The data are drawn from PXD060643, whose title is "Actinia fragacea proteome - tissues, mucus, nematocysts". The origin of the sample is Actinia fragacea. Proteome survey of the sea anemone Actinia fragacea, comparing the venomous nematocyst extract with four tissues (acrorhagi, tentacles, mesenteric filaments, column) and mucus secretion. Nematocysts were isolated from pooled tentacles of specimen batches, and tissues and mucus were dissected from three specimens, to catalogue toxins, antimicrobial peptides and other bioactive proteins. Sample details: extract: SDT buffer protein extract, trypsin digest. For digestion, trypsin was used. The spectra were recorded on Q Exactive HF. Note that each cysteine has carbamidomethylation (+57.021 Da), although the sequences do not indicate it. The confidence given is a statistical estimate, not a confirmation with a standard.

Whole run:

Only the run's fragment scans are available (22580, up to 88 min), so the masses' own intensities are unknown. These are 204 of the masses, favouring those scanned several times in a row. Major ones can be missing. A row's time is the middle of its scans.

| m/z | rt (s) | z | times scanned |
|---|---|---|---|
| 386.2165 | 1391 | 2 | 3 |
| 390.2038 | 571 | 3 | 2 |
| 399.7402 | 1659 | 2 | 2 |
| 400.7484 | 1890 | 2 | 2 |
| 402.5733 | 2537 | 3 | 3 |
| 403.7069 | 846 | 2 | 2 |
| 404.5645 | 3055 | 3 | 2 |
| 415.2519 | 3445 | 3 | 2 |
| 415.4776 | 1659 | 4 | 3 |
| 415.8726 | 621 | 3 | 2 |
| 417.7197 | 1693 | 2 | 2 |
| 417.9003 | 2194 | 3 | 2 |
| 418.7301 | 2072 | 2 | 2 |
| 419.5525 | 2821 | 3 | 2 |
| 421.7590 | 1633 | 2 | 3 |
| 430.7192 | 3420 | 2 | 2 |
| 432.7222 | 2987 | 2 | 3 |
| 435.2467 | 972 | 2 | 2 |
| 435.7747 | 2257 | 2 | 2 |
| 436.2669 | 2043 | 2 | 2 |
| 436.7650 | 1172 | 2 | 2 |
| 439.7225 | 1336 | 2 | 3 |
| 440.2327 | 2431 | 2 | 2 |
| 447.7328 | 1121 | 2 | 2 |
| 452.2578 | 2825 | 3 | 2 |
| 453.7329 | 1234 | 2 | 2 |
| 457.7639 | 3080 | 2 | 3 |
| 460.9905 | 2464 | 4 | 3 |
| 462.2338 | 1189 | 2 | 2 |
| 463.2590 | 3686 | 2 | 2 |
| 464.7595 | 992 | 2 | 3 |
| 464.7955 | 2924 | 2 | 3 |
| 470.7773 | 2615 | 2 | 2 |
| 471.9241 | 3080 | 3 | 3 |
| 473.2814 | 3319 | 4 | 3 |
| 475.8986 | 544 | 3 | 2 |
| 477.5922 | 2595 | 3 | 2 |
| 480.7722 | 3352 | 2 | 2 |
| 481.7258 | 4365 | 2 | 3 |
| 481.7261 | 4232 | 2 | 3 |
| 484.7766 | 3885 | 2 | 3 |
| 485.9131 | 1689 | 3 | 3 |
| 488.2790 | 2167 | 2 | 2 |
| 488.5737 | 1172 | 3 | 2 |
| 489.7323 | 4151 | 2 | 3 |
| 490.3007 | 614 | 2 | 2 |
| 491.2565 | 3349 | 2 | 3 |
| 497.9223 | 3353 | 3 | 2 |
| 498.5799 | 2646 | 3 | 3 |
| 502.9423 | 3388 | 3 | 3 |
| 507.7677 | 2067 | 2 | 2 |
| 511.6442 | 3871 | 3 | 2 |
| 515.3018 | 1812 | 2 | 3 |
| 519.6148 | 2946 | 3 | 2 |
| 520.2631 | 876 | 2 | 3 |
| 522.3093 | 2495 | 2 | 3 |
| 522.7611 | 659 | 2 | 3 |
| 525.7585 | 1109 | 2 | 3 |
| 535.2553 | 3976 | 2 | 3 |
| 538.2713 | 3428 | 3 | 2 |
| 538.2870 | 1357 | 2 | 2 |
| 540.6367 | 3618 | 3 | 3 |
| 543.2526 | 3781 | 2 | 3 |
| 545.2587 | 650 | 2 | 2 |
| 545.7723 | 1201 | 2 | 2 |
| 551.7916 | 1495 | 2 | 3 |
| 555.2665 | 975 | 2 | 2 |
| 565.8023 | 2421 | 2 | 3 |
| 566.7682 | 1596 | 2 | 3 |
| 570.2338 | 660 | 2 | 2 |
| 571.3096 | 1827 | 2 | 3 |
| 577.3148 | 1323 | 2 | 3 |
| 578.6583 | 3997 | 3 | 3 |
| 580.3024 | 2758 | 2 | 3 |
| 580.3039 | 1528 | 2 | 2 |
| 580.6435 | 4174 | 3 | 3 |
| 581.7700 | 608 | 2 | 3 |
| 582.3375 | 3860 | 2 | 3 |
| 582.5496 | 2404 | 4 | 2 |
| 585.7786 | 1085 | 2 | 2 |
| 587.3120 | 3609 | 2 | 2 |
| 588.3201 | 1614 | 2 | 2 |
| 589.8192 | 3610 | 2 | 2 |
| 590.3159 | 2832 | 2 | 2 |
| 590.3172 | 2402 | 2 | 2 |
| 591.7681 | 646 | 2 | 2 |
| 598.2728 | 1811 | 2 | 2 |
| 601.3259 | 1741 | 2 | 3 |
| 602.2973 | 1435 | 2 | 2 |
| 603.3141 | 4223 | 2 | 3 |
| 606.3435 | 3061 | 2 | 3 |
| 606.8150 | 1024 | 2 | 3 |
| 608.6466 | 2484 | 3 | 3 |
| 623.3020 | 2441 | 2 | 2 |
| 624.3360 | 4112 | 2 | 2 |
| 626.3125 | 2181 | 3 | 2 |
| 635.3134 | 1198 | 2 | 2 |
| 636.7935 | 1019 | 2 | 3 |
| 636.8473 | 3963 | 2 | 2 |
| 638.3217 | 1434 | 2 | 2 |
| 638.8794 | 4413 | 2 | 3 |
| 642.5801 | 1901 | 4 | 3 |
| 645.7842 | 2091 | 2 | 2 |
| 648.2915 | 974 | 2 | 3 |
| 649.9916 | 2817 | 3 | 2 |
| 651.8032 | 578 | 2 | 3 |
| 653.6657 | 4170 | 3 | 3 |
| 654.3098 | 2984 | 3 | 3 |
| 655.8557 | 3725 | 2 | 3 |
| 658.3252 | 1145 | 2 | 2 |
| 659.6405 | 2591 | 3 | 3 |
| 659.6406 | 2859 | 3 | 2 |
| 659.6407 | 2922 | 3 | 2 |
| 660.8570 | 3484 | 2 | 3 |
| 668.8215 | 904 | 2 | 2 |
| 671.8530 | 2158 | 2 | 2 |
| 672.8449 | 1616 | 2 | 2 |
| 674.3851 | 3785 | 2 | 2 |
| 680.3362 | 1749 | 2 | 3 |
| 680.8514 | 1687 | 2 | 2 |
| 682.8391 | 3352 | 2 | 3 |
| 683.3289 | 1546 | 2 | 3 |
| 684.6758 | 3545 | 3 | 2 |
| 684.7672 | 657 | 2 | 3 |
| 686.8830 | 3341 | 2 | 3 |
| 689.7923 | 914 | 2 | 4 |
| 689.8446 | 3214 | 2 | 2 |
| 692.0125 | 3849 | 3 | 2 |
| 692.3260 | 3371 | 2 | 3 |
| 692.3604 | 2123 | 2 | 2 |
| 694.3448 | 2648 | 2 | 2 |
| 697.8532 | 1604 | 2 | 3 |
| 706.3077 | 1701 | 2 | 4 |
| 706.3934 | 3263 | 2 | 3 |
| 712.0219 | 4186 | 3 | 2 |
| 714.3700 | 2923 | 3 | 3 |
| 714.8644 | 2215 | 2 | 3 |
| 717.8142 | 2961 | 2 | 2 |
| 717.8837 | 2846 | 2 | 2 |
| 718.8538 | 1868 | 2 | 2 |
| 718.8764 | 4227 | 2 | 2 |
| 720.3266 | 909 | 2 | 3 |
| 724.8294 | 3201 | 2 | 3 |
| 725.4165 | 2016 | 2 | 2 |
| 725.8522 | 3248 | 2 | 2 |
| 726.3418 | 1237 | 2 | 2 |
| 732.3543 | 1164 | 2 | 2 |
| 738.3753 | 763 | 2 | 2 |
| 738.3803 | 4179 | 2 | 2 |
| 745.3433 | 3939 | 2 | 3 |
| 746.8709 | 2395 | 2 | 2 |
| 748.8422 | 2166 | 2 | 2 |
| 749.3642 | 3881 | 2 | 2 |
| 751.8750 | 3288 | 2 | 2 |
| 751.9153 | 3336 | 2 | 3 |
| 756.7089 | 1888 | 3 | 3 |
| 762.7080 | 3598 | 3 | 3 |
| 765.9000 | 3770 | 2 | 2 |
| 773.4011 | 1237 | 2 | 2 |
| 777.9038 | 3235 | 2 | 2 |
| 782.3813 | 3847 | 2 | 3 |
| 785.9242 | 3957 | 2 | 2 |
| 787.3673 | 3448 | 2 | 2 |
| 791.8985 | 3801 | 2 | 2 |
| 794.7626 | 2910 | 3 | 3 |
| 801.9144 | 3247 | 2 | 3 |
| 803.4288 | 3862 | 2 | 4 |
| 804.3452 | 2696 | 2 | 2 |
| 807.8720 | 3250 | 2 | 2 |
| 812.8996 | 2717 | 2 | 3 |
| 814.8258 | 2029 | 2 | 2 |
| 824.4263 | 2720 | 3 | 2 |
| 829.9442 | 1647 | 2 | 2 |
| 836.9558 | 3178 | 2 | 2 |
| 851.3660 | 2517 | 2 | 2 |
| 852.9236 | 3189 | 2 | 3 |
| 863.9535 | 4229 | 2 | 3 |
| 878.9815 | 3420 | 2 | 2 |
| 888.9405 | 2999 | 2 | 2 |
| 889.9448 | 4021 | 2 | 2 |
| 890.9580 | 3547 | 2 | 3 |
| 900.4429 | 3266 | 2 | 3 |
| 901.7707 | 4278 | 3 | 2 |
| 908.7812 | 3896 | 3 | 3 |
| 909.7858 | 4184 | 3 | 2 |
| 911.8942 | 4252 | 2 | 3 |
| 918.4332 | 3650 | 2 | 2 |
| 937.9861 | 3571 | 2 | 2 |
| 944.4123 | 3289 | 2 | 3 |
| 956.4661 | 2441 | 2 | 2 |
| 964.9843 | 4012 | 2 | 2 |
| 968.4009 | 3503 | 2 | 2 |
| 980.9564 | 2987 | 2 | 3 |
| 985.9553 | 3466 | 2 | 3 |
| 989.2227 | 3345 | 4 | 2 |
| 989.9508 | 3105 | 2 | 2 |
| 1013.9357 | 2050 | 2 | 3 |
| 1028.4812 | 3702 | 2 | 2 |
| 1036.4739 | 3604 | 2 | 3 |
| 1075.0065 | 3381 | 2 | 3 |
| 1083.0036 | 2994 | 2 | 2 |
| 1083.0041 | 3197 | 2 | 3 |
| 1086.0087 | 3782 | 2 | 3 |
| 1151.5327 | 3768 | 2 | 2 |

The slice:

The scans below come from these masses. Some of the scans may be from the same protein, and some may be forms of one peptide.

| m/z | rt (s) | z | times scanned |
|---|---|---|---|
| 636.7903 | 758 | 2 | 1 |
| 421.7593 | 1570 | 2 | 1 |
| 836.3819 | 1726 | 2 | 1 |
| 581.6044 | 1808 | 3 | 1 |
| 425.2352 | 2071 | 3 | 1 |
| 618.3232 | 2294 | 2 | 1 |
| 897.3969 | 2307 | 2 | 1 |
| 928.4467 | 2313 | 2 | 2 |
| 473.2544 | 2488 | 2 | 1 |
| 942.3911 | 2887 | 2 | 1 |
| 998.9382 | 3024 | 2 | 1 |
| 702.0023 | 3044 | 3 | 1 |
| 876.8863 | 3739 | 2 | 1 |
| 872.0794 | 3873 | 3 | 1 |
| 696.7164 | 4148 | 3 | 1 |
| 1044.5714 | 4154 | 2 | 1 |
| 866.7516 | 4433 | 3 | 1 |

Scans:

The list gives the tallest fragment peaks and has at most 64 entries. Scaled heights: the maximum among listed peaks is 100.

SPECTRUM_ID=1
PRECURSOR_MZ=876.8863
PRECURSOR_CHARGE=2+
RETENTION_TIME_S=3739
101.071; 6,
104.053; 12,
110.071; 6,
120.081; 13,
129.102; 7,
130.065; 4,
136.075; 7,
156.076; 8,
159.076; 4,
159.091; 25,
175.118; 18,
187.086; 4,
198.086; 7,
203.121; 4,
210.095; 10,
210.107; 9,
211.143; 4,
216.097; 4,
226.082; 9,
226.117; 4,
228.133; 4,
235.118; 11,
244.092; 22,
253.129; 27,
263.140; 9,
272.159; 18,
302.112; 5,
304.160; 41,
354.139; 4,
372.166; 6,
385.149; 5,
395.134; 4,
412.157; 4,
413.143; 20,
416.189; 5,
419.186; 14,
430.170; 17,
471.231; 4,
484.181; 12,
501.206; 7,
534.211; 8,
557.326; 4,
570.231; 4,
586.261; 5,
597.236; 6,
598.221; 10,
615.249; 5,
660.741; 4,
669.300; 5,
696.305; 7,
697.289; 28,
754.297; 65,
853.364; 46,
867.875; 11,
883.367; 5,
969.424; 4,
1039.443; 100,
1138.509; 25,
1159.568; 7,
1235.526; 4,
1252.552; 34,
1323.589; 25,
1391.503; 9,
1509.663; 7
Candidate: QDWANVWVGYDDER
Confidence in the match: 99%
Alternative assignments: none
Protein: Chitinase-3-like protein 1 (LOC116288313, A0A6P8H3L0, Actinia tenebrosa)
Peaks accounted for: a1 at 101.071 | imm. Y at 136.075 | imm. W at 159.091 | y1 at 175.118 | a2 at 216.097 | b2-H2O at 226.082 | b2 at 244.092 | DW internal at 302.112 | y2 at 304.160 | WAN internal at 372.166 | b3-H2O at 412.157 | b3-NH3 at 413.143 | y3 at 419.186 | b3 at 430.170 | WANV internal at 471.231 | b4-NH3 at 484.181 | b4 at 501.206 | y4 at 534.211 | b5-H2O at 597.236 | b5-NH3 at 598.221 | b5 at 615.249 | b6-H2O at 696.305 | b6-NH3 at 697.289 | y6 at 754.297 | y7 at 853.364 | prec-H2O++ at 867.875 | b7-NH3 at 883.367 | y8 at 1039.443 | y9 at 1138.509 | y10-NH3 at 1235.526 | y10 at 1252.552 | y11 at 1323.589 | y12 at 1509.663

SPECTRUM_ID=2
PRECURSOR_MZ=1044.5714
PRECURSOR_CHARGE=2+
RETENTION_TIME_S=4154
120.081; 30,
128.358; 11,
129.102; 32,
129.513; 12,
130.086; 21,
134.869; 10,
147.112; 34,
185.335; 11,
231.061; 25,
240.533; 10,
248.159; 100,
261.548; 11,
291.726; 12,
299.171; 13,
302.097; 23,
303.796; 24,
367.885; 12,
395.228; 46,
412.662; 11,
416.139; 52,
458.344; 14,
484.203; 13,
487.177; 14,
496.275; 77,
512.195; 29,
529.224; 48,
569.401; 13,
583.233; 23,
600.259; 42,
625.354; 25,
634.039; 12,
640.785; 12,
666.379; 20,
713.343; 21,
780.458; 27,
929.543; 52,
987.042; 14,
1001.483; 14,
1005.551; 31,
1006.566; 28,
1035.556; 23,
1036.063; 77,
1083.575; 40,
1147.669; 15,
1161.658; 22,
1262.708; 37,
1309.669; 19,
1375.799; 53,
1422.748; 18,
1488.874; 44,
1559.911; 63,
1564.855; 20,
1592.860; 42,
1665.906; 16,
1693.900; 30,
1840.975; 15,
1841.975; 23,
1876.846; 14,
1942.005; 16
Candidate: DDANLALLTRPELGITFTK
Confidence in the match: 99%
Alternative assignments: none
Protein: glycogenin glucosyltransferase (LOC116291870, A0A6P8HJB6, Actinia tenebrosa)
Peaks accounted for: imm. F at 120.081 | y1-H2O at 129.102 | y1-NH3 at 130.086 | y1 at 147.112 | b2 at 231.061 | y2 at 248.159 | ANL internal at 299.171 | b3 at 302.097 | y3 at 395.228 | b4 at 416.139 | y4 at 496.275 | b5-NH3 at 512.195 | b5 at 529.224 | b6-NH3 at 583.233 | b6 at 600.259 | y6 at 666.379 | b7 at 713.343 | y14++ at 780.458 | y17++ at 929.543 | y9 at 1005.551 | prec-H2O++ at 1035.556 | prec-NH3++ at 1036.063 | b10 at 1083.575 | y10 at 1161.658 | y11 at 1262.708 | b12 at 1309.669 | y12 at 1375.799 | b13 at 1422.748 | y13 at 1488.874 | y14 at 1559.911 | a15 at 1564.855 | b15 at 1592.860 | a16 at 1665.906 | b16 at 1693.900 | b17 at 1840.975 | b17 isotope at 1841.975 | b18 at 1942.005

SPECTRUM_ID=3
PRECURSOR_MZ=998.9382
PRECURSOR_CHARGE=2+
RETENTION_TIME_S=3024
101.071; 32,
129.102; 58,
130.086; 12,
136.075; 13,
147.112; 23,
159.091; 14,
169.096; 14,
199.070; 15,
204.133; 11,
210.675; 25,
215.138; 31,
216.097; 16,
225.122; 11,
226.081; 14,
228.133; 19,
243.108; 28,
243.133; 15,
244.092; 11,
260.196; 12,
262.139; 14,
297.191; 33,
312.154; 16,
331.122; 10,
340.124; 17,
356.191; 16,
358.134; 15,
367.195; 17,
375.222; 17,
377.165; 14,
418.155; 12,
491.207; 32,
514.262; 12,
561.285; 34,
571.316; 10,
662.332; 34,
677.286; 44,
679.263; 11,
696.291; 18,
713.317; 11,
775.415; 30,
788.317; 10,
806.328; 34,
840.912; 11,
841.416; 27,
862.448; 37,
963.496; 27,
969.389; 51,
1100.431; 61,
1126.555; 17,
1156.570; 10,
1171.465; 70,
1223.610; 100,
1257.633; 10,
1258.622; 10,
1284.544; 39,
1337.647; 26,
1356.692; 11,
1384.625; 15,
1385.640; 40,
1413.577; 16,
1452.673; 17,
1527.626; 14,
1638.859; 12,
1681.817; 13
Candidate: INQNNELAMYEWNDDK
Confidence in the match: 99%
Alternative assignments: none
Protein: Chitinase-3-like protein 1 (LOC116288313, A0A6P8H3L0, Actinia tenebrosa)
Peaks accounted for: imm. Q at 101.071 | y1-H2O at 129.102 | y1-NH3 at 130.086 | imm. Y at 136.075 | y1 at 147.112 | imm. W at 159.091 | b2 at 228.133 | y2 at 262.139 | NNE-H2O internal at 340.124 | b3 at 356.191 | NNE internal at 358.134 | y3 at 377.165 | y4 at 491.207 | y5 at 677.286 | b6-NH3 at 696.291 | b6 at 713.317 | y6-H2O at 788.317 | y6 at 806.328 | y7 at 969.389 | y8 at 1100.431 | y9 at 1171.465 | y10 at 1284.544 | y12 at 1527.626

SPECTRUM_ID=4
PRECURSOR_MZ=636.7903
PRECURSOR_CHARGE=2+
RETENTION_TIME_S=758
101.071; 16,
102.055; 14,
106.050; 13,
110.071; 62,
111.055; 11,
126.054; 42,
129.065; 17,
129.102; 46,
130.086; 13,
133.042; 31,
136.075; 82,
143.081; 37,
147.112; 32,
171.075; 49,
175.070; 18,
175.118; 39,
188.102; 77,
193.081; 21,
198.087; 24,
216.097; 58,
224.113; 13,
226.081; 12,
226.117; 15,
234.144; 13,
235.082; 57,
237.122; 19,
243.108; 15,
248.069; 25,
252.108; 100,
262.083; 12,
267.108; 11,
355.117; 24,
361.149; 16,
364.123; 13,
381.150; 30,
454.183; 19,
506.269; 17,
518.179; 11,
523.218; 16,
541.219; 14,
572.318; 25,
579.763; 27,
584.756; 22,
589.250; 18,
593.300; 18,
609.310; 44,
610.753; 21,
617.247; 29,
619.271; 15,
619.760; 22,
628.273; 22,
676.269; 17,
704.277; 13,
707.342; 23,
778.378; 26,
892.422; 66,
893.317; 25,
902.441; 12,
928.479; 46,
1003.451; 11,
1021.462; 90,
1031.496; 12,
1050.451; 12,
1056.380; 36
Candidate: NHENANSPFSR
Confidence in the match: 99%
Alternative assignments: none
Protein: Chitinase-3-like protein 1 (LOC116288313, A0A6P8H3L0, Actinia tenebrosa)
Peaks accounted for: imm. E at 102.055 | imm. H at 110.071 | y1 at 175.118 | a2 at 224.113 | b2-NH3 at 235.082 | b2 at 252.108 | b3-NH3 at 364.123 | b3 at 381.150 | y4 at 506.269 | b10-NH3++ at 541.219 | y10++ at 579.763 | y5 at 593.300 | prec-NH3++ at 628.273 | y6 at 707.342 | y7 at 778.378 | y8 at 892.422 | y9-H2O at 1003.451 | y9 at 1021.462

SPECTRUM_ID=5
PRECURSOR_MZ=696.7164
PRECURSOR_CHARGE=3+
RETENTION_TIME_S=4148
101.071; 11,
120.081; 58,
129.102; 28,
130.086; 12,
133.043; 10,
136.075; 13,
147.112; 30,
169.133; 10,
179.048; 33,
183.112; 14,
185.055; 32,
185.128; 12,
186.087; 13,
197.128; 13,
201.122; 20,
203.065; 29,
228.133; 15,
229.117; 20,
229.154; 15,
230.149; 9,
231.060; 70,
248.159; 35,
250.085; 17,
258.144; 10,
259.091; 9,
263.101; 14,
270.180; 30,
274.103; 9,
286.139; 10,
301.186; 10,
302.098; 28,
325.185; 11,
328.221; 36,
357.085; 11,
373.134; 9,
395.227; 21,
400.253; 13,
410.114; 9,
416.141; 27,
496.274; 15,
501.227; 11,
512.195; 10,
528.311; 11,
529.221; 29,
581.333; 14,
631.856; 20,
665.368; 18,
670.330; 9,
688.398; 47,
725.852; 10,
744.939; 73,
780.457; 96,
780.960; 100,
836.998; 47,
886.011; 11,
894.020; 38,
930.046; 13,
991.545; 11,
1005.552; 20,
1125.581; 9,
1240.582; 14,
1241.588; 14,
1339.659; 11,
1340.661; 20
Same neutral mass as scan 2, at another charge and at about the same time. The peaks in common include scan 2's b4, b5, y1, y2, y3, y4, y9 and y14++.
Candidate: DDANLALLTRPELGITFTK
Confidence in the match: 99%
Alternative assignments: none
Protein: glycogenin glucosyltransferase (LOC116291870, A0A6P8HJB6, Actinia tenebrosa)
Peaks accounted for: imm. F at 120.081 | y1-H2O at 129.102 | y1-NH3 at 130.086 | y1 at 147.112 | LA internal at 185.128 | AN internal at 186.087 | a2 at 203.065 | NL internal at 228.133 | y2-H2O at 230.149 | b2 at 231.060 | y2 at 248.159 | a3 at 274.103 | b3 at 302.098 | LLT internal at 328.221 | y3 at 395.227 | b4 at 416.141 | y4 at 496.274 | a5 at 501.227 | b5-NH3 at 512.195 | b5 at 529.221 | y10++ at 581.333 | y11++ at 631.856 | y12++ at 688.398 | y13++ at 744.939 | y14++ at 780.457 | y14++ isotope at 780.960 | y15++ at 836.998 | y16++ at 894.020 | y9 at 1005.552

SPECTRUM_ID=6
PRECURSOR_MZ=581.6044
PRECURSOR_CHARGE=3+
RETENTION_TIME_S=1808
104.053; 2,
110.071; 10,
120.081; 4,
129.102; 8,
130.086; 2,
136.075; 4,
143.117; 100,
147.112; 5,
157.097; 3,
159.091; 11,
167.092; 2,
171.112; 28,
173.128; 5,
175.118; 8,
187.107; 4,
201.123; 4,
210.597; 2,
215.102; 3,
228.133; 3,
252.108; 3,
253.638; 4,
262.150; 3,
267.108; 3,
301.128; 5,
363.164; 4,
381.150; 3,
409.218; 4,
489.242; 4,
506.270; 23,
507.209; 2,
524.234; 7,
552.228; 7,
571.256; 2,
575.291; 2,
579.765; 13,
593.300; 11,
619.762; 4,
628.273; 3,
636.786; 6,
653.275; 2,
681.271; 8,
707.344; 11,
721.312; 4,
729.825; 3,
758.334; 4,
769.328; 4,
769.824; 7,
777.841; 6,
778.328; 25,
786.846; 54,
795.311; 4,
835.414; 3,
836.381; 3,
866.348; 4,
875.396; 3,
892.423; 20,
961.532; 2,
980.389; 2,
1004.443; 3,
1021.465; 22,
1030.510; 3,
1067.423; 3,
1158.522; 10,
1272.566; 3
Compared with scan 4, this peptide measures about 470.23 Da heavier. Shared peaks include scan 4's y1, y4, y5, y6, y8, y9 and y10++.
Candidate: AVGGWNHENANSPFSR
Confidence in the match: 99%
Alternative assignments: none
Protein: Chitinase-3-like protein 1 (LOC116288313, A0A6P8H3L0, Actinia tenebrosa)
Peaks accounted for: imm. H at 110.071 | imm. F at 120.081 | VG-CO internal at 129.102 | a2 at 143.117 | VG internal at 157.097 | imm. W at 159.091 | b2 at 171.112 | y1 at 175.118 | b3 at 228.133 | NH internal at 252.108 | y4++ at 253.638 | y2 at 262.150 | HE internal at 267.108 | WN internal at 301.128 | NHE internal at 381.150 | y3 at 409.218 | y4-NH3 at 489.242 | y4 at 506.270 | y10-NH3++ at 571.256 | y5-H2O at 575.291 | y10++ at 579.765 | y5 at 593.300 | y11-NH3++ at 628.273 | y11++ at 636.786 | y6 at 707.344 | y12-NH3++ at 721.312 | y12++ at 729.825 | y13++ at 758.334 | y14-H2O++ at 777.841 | y14-NH3++ at 778.328 | y14++ at 786.846 | y15++ at 836.381 | y8-NH3 at 875.396 | y8 at 892.423 | y9-NH3 at 1004.443 | y9 at 1021.465 | y10 at 1158.522 | y11 at 1272.566

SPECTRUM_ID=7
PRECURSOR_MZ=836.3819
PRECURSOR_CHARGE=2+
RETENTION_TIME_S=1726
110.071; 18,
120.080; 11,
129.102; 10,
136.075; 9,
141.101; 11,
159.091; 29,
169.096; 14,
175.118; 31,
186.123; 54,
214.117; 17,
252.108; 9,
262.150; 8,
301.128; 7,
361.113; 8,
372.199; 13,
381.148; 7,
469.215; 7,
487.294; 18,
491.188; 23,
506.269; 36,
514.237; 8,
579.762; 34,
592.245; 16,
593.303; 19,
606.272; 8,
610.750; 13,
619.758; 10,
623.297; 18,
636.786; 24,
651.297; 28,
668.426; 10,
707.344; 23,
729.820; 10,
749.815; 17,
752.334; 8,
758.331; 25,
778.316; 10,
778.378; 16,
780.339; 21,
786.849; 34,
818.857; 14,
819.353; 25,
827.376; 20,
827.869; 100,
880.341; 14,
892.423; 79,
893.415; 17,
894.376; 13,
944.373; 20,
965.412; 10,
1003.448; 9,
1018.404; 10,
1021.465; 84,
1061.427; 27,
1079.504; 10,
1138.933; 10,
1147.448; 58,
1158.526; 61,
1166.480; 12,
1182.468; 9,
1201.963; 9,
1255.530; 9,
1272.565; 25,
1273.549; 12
Relative to scan 6, the neutral mass is about 71.04 Da lighter. Shared peaks include scan 6's y9, y10, y10++, y11, y11++, y12++, y13++ and y14++.
Candidate: VGGWNHENANSPFSR
Confidence in the match: 99%
Alternative assignments: none
Protein: Chitinase-3-like protein 1 (LOC116288313, A0A6P8H3L0, Actinia tenebrosa)
Peaks accounted for: imm. H at 110.071 | imm. F at 120.080 | a2 at 129.102 | imm. W at 159.091 | y1 at 175.118 | a3 at 186.123 | b3 at 214.117 | NH internal at 252.108 | y2 at 262.150 | WN internal at 301.128 | NHE internal at 381.148 | y4 at 506.269 | b5 at 514.237 | y10++ at 579.762 | y5 at 593.303 | a6 at 623.297 | y11++ at 636.786 | b6 at 651.297 | y6 at 707.344 | y12++ at 729.820 | y13-NH3++ at 749.815 | y13++ at 758.331 | y7 at 778.378 | b7 at 780.339 | y14++ at 786.849 | prec-H2O++ at 827.376 | prec-NH3++ at 827.869 | y8 at 892.423 | b8 at 894.376 | b9 at 965.412 | y9-H2O at 1003.448 | y9 at 1021.465 | y10 at 1158.526 | b11 at 1166.480 | y11-NH3 at 1255.530 | y11 at 1272.565

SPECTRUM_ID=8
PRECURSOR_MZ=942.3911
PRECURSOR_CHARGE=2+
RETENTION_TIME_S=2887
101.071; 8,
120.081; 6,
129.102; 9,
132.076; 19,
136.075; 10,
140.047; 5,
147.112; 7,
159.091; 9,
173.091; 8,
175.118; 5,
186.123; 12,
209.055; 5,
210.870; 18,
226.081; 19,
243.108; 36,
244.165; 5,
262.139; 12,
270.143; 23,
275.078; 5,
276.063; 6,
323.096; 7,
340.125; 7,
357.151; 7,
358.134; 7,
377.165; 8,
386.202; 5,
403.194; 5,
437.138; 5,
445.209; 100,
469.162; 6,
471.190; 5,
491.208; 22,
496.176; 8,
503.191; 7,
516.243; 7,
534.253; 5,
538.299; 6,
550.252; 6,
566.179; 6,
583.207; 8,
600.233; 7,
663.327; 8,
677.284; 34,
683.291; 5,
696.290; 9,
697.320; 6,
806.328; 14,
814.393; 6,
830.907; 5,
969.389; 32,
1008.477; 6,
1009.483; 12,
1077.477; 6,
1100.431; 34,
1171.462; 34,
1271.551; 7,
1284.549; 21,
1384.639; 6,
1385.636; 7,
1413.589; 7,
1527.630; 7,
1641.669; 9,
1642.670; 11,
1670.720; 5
Compared with scan 3, this peptide measures about 113.09 Da lighter. Shared peaks include scan 3's y4, y5, y6, y7, y8, y9, y10 and y12. Shifted by that mass: scan 3's b6 to 600.233 (b5 here).
Candidate: NQNNELAMYEWNDDK
Confidence in the match: 90%
Alternative assignments: none
Protein: Chitinase-3-like protein 1 (LOC116288313, A0A6P8H3L0, Actinia tenebrosa)
Peaks accounted for: imm. Q at 101.071 | y1-H2O at 129.102 | imm. Y at 136.075 | y1 at 147.112 | imm. W at 159.091 | b2-NH3 at 226.081 | b2 at 243.108 | y2 at 262.139 | b3-NH3 at 340.125 | b3 at 357.151 | NNE internal at 358.134 | y3 at 377.165 | ELAM internal at 445.209 | b4 at 471.190 | y4 at 491.208 | b5-NH3 at 583.207 | b5 at 600.233 | y5 at 677.284 | b6-NH3 at 696.290 | y6 at 806.328 | y7 at 969.389 | y8 at 1100.431 | y9 at 1171.462 | y10 at 1284.549 | y11 at 1413.589 | y12 at 1527.630 | y13 at 1641.669 | y13 isotope at 1642.670

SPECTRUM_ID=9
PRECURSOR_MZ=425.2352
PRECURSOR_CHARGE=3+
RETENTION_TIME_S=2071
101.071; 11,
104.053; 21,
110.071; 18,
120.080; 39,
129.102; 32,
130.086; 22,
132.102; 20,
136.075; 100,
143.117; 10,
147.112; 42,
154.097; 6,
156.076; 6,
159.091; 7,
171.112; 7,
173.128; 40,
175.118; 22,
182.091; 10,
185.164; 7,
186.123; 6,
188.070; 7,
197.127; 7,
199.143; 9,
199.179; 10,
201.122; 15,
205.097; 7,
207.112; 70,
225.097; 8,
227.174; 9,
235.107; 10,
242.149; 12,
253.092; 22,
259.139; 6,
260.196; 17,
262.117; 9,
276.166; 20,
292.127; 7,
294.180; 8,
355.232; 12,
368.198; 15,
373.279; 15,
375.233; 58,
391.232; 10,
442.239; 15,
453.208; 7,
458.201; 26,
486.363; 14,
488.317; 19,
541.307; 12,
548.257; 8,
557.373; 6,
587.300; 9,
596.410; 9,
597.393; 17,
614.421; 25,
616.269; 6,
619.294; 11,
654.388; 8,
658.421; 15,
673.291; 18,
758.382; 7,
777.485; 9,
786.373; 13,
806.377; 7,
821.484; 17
Candidate: SIDHYGLIVTR
Confidence in the match: 99%
Alternative assignments: none
Protein: Cytosolic 5'-nucleotidase 1A-like isoform X1 (LOC116304153, A0A6P8IS18, Actinia tenebrosa)
Peaks accounted for: imm. H at 110.071 | imm. Y at 136.075 | a2 at 173.128 | y1 at 175.118 | b2 at 201.122 | y2-NH3 at 259.139 | y2 at 276.166 | y3 at 375.233 | b4 at 453.208 | y4 at 488.317 | b5 at 616.269 | y6 at 658.421 | b6 at 673.291 | a7 at 758.382 | b7 at 786.373 | y7 at 821.484

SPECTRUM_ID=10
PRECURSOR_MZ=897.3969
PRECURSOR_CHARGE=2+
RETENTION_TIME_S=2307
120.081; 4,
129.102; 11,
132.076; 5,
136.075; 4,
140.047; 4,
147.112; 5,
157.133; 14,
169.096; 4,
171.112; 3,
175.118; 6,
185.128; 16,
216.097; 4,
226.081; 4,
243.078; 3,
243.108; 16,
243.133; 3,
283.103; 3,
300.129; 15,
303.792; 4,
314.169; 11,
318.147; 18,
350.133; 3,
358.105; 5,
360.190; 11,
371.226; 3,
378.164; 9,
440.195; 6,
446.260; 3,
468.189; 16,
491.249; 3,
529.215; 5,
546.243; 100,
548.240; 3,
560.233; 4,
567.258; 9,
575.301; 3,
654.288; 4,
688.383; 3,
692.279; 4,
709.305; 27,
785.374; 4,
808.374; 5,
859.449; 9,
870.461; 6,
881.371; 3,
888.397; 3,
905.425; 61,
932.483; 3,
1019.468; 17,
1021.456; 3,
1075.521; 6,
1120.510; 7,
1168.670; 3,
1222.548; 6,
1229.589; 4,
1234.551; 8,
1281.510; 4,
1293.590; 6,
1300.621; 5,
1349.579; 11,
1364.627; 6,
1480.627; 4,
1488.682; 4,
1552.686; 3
Candidate: AIEMDNTNPVYPCNR
Confidence in the match: 99%
Alternative assignments: none
Protein: Small glutamine-rich tetratricopeptide repeat-containing protein alpha-like (LOC116307820, A0A6P8J2Y9, Actinia tenebrosa)
Peaks accounted for: imm. Y at 136.075 | a2 at 157.133 | y1 at 175.118 | b2 at 185.128 | NT internal at 216.097 | IE internal at 243.133 | b3 at 314.169 | PVY internal at 360.190 | y4-NH3 at 529.215 | y4 at 546.243 | b5 at 560.233 | y5-NH3 at 692.279 | y5 at 709.305 | y6 at 808.374 | prec-H2O++ at 888.397 | y7 at 905.425 | y8 at 1019.468 | y9 at 1120.510 | y10 at 1234.551 | y11 at 1349.579 | y12 at 1480.627

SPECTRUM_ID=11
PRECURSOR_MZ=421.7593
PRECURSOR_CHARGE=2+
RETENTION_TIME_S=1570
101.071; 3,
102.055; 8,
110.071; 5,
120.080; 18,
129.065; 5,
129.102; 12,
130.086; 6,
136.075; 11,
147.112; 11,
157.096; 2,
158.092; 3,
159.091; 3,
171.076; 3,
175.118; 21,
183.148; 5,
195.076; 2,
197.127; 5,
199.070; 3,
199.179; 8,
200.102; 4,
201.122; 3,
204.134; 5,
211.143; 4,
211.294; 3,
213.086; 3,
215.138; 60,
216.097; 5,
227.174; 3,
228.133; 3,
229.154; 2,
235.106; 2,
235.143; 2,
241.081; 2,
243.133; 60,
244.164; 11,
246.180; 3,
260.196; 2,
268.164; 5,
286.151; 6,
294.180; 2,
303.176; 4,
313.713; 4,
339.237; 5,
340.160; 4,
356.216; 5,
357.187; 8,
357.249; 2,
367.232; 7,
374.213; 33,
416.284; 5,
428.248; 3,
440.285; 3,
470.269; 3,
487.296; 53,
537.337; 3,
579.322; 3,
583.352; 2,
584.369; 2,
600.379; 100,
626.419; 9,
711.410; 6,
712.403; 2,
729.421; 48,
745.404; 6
Candidate: IEIIAQR
Confidence in the match: 99%
Alternative assignments: none
Protein: Annexin (LOC116308481, A0A6P8JAL5, Actinia tenebrosa)
Peaks accounted for: imm. Q at 101.071 | imm. E at 102.055 | y1-NH3 at 158.092 | y1 at 175.118 | II-CO internal at 199.179 | AQ internal at 200.102 | a2 at 215.138 | II internal at 227.174 | b2 at 243.133 | y2-NH3 at 286.151 | y2 at 303.176 | b3 at 356.216 | y3-NH3 at 357.187 | y3 at 374.213 | y4-NH3 at 470.269 | y4 at 487.296 | y5-NH3 at 583.352 | y5 at 600.379 | y6-H2O at 711.410 | y6 at 729.421

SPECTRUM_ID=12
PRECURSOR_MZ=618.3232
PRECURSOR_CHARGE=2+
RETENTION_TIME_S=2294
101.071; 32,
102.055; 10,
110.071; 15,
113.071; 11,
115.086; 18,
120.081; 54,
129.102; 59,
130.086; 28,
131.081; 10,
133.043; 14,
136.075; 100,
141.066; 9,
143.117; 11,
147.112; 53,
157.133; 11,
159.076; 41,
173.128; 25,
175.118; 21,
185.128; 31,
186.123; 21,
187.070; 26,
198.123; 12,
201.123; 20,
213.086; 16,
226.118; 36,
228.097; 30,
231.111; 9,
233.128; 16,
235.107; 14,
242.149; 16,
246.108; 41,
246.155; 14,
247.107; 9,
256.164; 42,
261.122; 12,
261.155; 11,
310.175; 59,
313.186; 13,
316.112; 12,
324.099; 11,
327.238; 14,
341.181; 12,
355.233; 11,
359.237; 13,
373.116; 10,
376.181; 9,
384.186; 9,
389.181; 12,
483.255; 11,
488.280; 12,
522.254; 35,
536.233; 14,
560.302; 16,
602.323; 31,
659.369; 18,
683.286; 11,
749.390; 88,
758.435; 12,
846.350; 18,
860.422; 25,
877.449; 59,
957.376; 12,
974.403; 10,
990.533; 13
Candidate: TGSLQFNEIAR
Confidence in the match: 99%
Alternative assignments: none
Protein: Gelsolin-like protein 1 (LOC116300249, A0A6P8I8P5, Actinia tenebrosa)
Peaks accounted for: imm. Q at 101.071 | imm. E at 102.055 | imm. F at 120.081 | a2 at 131.081 | b2-H2O at 141.066 | b2 at 159.076 | y1 at 175.118 | b3-H2O at 228.097 | b3 at 246.108 | y2 at 246.155 | b4-H2O at 341.181 | y3 at 359.237 | y4 at 488.280 | y5 at 602.323 | y6 at 749.390 | y7-NH3 at 860.422 | y7 at 877.449 | y8 at 990.533

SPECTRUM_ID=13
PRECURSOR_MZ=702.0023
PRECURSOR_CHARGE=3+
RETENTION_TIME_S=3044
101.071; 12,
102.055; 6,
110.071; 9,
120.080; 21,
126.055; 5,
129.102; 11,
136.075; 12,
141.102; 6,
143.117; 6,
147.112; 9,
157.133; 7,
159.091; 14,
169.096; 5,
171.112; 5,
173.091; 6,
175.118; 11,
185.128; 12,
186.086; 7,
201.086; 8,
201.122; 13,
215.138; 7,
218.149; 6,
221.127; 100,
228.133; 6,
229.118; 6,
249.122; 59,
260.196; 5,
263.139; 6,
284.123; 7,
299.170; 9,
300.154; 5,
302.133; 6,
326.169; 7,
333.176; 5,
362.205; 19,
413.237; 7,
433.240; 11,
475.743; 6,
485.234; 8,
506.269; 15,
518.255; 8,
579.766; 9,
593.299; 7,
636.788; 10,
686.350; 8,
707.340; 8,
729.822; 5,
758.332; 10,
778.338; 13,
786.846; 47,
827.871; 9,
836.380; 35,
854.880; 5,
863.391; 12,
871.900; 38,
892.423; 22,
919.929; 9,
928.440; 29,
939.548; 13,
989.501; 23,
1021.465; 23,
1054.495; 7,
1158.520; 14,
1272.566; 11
Relative to scan 6, this peptide measures about 361.19 Da heavier. Recurring here: scan 6's y10, y10++, y11, y11++, y12++, y13++, y14++ and y15++.
Candidate: TFIAVGGWNHENANSPFSR
Confidence in the match: 99%
Alternative assignments: none
Protein: Chitinase-3-like protein 1 (LOC116288313, A0A6P8H3L0, Actinia tenebrosa)
Peaks accounted for: imm. E at 102.055 | imm. H at 110.071 | imm. F at 120.080 | AV-CO internal at 143.117 | IA-CO internal at 157.133 | imm. W at 159.091 | AV internal at 171.112 | y1 at 175.118 | IA internal at 185.128 | NA internal at 186.086 | a2 at 221.127 | AVG internal at 228.133 | b2 at 249.122 | b3 at 362.205 | b4 at 433.240 | y4 at 506.269 | y10++ at 579.766 | y5 at 593.299 | y11++ at 636.788 | y6 at 707.340 | y12++ at 729.822 | y13++ at 758.332 | y14-NH3++ at 778.338 | y14++ at 786.846 | y15-NH3++ at 827.871 | y15++ at 836.380 | y16-NH3++ at 863.391 | y16++ at 871.900 | y8 at 892.423 | y17-NH3++ at 919.929 | y17++ at 928.440 | y9 at 1021.465 | y10 at 1158.520 | y11 at 1272.566

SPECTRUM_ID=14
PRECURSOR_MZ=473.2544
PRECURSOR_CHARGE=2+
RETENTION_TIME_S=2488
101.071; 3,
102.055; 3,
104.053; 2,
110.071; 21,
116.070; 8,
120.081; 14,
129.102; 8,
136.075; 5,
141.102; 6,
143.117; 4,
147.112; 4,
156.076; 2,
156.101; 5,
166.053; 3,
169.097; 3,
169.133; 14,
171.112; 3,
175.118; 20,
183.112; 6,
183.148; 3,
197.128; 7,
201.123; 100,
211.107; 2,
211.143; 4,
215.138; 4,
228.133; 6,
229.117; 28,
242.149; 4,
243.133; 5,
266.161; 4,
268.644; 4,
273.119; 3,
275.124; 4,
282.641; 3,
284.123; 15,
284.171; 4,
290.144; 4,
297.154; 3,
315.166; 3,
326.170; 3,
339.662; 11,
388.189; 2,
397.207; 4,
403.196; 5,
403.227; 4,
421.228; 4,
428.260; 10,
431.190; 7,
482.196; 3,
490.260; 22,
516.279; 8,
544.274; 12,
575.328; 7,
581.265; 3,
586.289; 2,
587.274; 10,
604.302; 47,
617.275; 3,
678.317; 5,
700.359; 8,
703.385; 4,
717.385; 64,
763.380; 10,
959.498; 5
Candidate: DILNSIDR
Confidence in the match: 99%
Alternative assignments: none
Protein: Annexin (LOC116308481, A0A6P8JAL5, Actinia tenebrosa)
Peaks accounted for: y1 at 175.118 | a2 at 201.123 | b2-H2O at 211.107 | LN internal at 228.133 | b2 at 229.117 | y2-NH3 at 273.119 | y2 at 290.144 | LNS-H2O internal at 297.154 | LNS internal at 315.166 | y3 at 403.227 | y4 at 490.260 | y5-H2O at 586.289 | y5-NH3 at 587.274 | y5 at 604.302 | y6-NH3 at 700.359 | y6 at 717.385

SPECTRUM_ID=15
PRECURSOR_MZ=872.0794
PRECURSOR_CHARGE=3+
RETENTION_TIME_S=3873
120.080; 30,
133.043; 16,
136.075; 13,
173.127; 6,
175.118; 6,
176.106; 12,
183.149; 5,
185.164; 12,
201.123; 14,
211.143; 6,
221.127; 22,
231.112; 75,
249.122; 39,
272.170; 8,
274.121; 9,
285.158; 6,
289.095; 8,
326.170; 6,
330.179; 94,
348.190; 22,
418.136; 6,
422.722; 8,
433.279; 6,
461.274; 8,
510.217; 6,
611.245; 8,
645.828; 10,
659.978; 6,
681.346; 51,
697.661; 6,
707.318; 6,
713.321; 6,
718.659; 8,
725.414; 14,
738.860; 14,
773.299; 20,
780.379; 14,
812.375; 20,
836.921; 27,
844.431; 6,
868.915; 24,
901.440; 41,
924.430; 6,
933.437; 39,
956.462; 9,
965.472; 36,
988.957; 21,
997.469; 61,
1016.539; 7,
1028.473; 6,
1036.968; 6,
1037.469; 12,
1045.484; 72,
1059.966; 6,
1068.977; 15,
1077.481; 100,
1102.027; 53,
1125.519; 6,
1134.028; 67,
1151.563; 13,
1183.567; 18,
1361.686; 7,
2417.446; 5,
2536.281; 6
Candidate: FTVLCQELM[+15.9949]N[+0.9840]AFVAEGQSSGRPR
Confidence in the match: 90%
Alternative assignments: none
Protein: Chitinase-3-like protein 1 (LOC116288313, A0A6P8H3L0, Actinia tenebrosa)
Peaks accounted for: imm. F at 120.080 | imm. C(cam) at 133.043 | TV-CO internal at 173.127 | y1 at 175.118 | TV internal at 201.123 | a2 at 221.127 | b2-H2O at 231.112 | b2 at 249.122 | y2 at 272.170 | LC internal at 274.121 | CQ internal at 289.095 | y6++ at 330.179 | b3 at 348.190 | CQE internal at 418.136 | y8++ at 422.722 | a4 at 433.279 | b4 at 461.274 | y12++ at 645.828 | y13++ at 681.346 | y14++ at 738.860 | y15-CH4SO++ at 780.379 | y15++ at 812.375 | y16-CH4SO++ at 836.921 | y8 at 844.431 | y16++ at 868.915 | y17-CH4SO++ at 901.440 | y17-H2O++ at 924.430 | y17++ at 933.437 | y18-CH4SO++ at 965.472 | y18-NH3++ at 988.957 | y18++ at 997.469 | y19-CH4SO++ at 1045.484 | y19-NH3++ at 1068.977 | y19++ at 1077.481 | y20-CH4SO++ at 1102.027 | y20-NH3++ at 1125.519 | y20++ at 1134.028 | y21-CH4SO++ at 1151.563 | y21++ at 1183.567 | y13 at 1361.686

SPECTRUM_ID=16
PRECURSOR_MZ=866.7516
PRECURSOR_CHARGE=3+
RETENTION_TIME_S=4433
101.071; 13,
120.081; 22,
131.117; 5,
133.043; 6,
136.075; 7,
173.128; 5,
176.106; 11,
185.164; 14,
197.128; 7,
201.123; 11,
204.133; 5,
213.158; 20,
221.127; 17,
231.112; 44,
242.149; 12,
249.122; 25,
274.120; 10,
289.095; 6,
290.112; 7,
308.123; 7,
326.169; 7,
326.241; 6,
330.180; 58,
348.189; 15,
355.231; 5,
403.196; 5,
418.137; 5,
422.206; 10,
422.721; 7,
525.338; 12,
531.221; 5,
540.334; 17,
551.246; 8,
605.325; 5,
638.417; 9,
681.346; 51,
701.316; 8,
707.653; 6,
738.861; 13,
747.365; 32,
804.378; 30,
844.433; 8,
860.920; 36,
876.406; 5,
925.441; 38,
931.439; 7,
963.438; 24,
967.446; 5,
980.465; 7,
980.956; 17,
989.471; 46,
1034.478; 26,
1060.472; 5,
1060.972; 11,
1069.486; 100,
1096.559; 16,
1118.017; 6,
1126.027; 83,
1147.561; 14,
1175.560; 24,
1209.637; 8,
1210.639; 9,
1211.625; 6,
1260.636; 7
Relative to scan 15, this peptide measures about 15.98 Da lighter. The peaks in common include that scan's b2, b3, y6++, y8, y8++, y13++ and y14++. Shifted by that mass, divided by the ion's charge: scan 15's y15++ to 804.378, y16++ to 860.920, y17++ to 925.441, y18++ to 989.471, y19++ to 1069.486.
Candidate: FTVLCQELMN[+0.9840]AFVAEGQSSGRPR
Confidence in the match: 98%
Alternative assignments: none
Protein: Chitinase-3-like protein 1 (LOC116288313, A0A6P8H3L0, Actinia tenebrosa)
Peaks accounted for: imm. Q at 101.071 | imm. F at 120.081 | imm. C(cam) at 133.043 | TV-CO internal at 173.128 | VL-CO internal at 185.164 | TV internal at 201.123 | VL internal at 213.158 | a2 at 221.127 | b2-H2O at 231.112 | b2 at 249.122 | LC internal at 274.120 | CQ internal at 289.095 | y6++ at 330.180 | b3 at 348.189 | CQE internal at 418.137 | y8++ at 422.721 | LCQE internal at 531.221 | y13++ at 681.346 | y14++ at 738.861 | y15++ at 804.378 | y8 at 844.433 | y16++ at 860.920 | y17++ at 925.441 | y18-H2O++ at 980.465 | y18-NH3++ at 980.956 | y18++ at 989.471 | y19-H2O++ at 1060.472 | y19-NH3++ at 1060.972 | y19++ at 1069.486 | y20++ at 1126.027 | y21++ at 1175.560

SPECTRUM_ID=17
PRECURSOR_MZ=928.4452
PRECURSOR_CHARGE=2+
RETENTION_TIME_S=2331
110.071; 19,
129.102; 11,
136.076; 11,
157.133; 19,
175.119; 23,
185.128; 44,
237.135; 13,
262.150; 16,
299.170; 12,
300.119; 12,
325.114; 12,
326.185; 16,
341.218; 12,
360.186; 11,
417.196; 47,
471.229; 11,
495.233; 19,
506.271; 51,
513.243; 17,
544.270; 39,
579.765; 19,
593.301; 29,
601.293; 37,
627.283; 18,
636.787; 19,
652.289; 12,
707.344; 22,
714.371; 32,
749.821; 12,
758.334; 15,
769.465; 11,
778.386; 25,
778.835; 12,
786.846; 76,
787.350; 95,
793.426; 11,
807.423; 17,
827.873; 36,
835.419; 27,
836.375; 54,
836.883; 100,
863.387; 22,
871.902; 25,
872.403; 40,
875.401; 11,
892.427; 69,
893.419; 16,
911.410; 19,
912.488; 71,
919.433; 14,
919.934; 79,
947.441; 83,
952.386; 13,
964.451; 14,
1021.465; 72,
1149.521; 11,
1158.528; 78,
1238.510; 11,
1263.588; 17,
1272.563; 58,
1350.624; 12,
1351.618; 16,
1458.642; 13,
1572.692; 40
Compared with scan 6, the neutral mass is about 113.08 Da heavier. The peaks in common include scan 6's y9, y10, y10++, y11, y11++, y13++, y14++ and y15++. Shifted by that mass: scan 6's b3 to 341.218 (b4 here).
Candidate: IAVGGWNHENANSPFSR
Confidence in the match: 99%
Alternative assignments: none
Protein: Chitinase-3-like protein 1 (LOC116288313, A0A6P8H3L0, Actinia tenebrosa)
Peaks accounted for: imm. H at 110.071 | a2 at 157.133 | y1 at 175.119 | b2 at 185.128 | y2 at 262.150 | b4 at 341.218 | y4 at 506.271 | y10++ at 579.765 | y5 at 593.301 | y11++ at 636.787 | y6 at 707.344 | y13-NH3++ at 749.821 | y13++ at 758.334 | y7 at 778.386 | y14++ at 786.846 | y14++ isotope at 787.350 | a8 at 807.423 | y15-NH3++ at 827.873 | b8 at 835.419 | y15++ at 836.375 | y15++ isotope at 836.883 | y16-NH3++ at 863.387 | y16++ at 871.902 | y16++ isotope at 872.403 | y8-NH3 at 875.401 | y8 at 892.427 | prec-H2O++ at 919.433 | prec-NH3++ at 919.934 | b9-NH3 at 947.441 | b9 at 964.451 | y9 at 1021.465 | b11 at 1149.521 | y10 at 1158.528 | b12 at 1263.588 | y11 at 1272.563 | b13 at 1350.624 | b13 isotope at 1351.618 | y12 at 1458.642 | y14 at 1572.692

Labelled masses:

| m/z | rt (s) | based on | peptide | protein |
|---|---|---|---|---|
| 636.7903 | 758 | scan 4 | NHENANSPFSR | Chitinase-3-like protein 1 (A0A6P8H3L0) |
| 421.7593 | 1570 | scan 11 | IEIIAQR | Annexin (A0A6P8JAL5) |
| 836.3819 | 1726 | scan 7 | VGGWNHENANSPFSR | Chitinase-3-like protein 1 (A0A6P8H3L0) |
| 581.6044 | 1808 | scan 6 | AVGGWNHENANSPFSR | Chitinase-3-like protein 1 (A0A6P8H3L0) |
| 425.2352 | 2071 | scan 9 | SIDHYGLIVTR | Cytosolic 5'-nucleotidase 1A-like isoform X1 (A0A6P8IS18) |
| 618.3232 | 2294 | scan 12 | TGSLQFNEIAR | Gelsolin-like protein 1 (A0A6P8I8P5) |
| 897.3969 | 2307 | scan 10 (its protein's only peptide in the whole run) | AIEMDNTNPVYPCNR | Small glutamine-rich tetratricopeptide repeat-containing protein alpha-like (A0A6P8J2Y9) (rests on one peptide) |
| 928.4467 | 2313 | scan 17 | IAVGGWNHENANSPFSR | Chitinase-3-like protein 1 (A0A6P8H3L0) |
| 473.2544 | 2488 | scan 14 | DILNSIDR | Annexin (A0A6P8JAL5) |
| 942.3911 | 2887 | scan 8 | NQNNELAMYEWNDDK | Chitinase-3-like protein 1 (A0A6P8H3L0) |
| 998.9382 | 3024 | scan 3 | INQNNELAMYEWNDDK | Chitinase-3-like protein 1 (A0A6P8H3L0) |
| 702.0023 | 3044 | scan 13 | TFIAVGGWNHENANSPFSR | Chitinase-3-like protein 1 (A0A6P8H3L0) |
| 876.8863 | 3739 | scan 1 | QDWANVWVGYDDER | Chitinase-3-like protein 1 (A0A6P8H3L0) |
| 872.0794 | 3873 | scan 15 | FTVLCQELM[+15.9949]N[+0.9840]AFVAEGQSSGRPR | Chitinase-3-like protein 1 (A0A6P8H3L0) |
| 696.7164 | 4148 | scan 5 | DDANLALLTRPELGITFTK | glycogenin glucosyltransferase (A0A6P8HJB6) |
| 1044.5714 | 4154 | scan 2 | DDANLALLTRPELGITFTK | glycogenin glucosyltransferase (A0A6P8HJB6) |
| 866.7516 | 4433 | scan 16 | FTVLCQELMN[+0.9840]AFVAEGQSSGRPR | Chitinase-3-like protein 1 (A0A6P8H3L0) |

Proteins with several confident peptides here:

- Scans 1, 3, 4, 6, 7, 8, 13, 15, 16 and 17: 9 peptides of Chitinase-3-like protein 1 (LOC116288313, A0A6P8H3L0, Actinia tenebrosa). These scans cover residues 58-73, 90-108, 156-178 and 328-341 of its 471 residues.
- Scans 11 and 14: 2 peptides of Annexin (LOC116308481, A0A6P8JAL5, Actinia tenebrosa). These scans cover residues 251-257 and 432-439 of its 531 residues.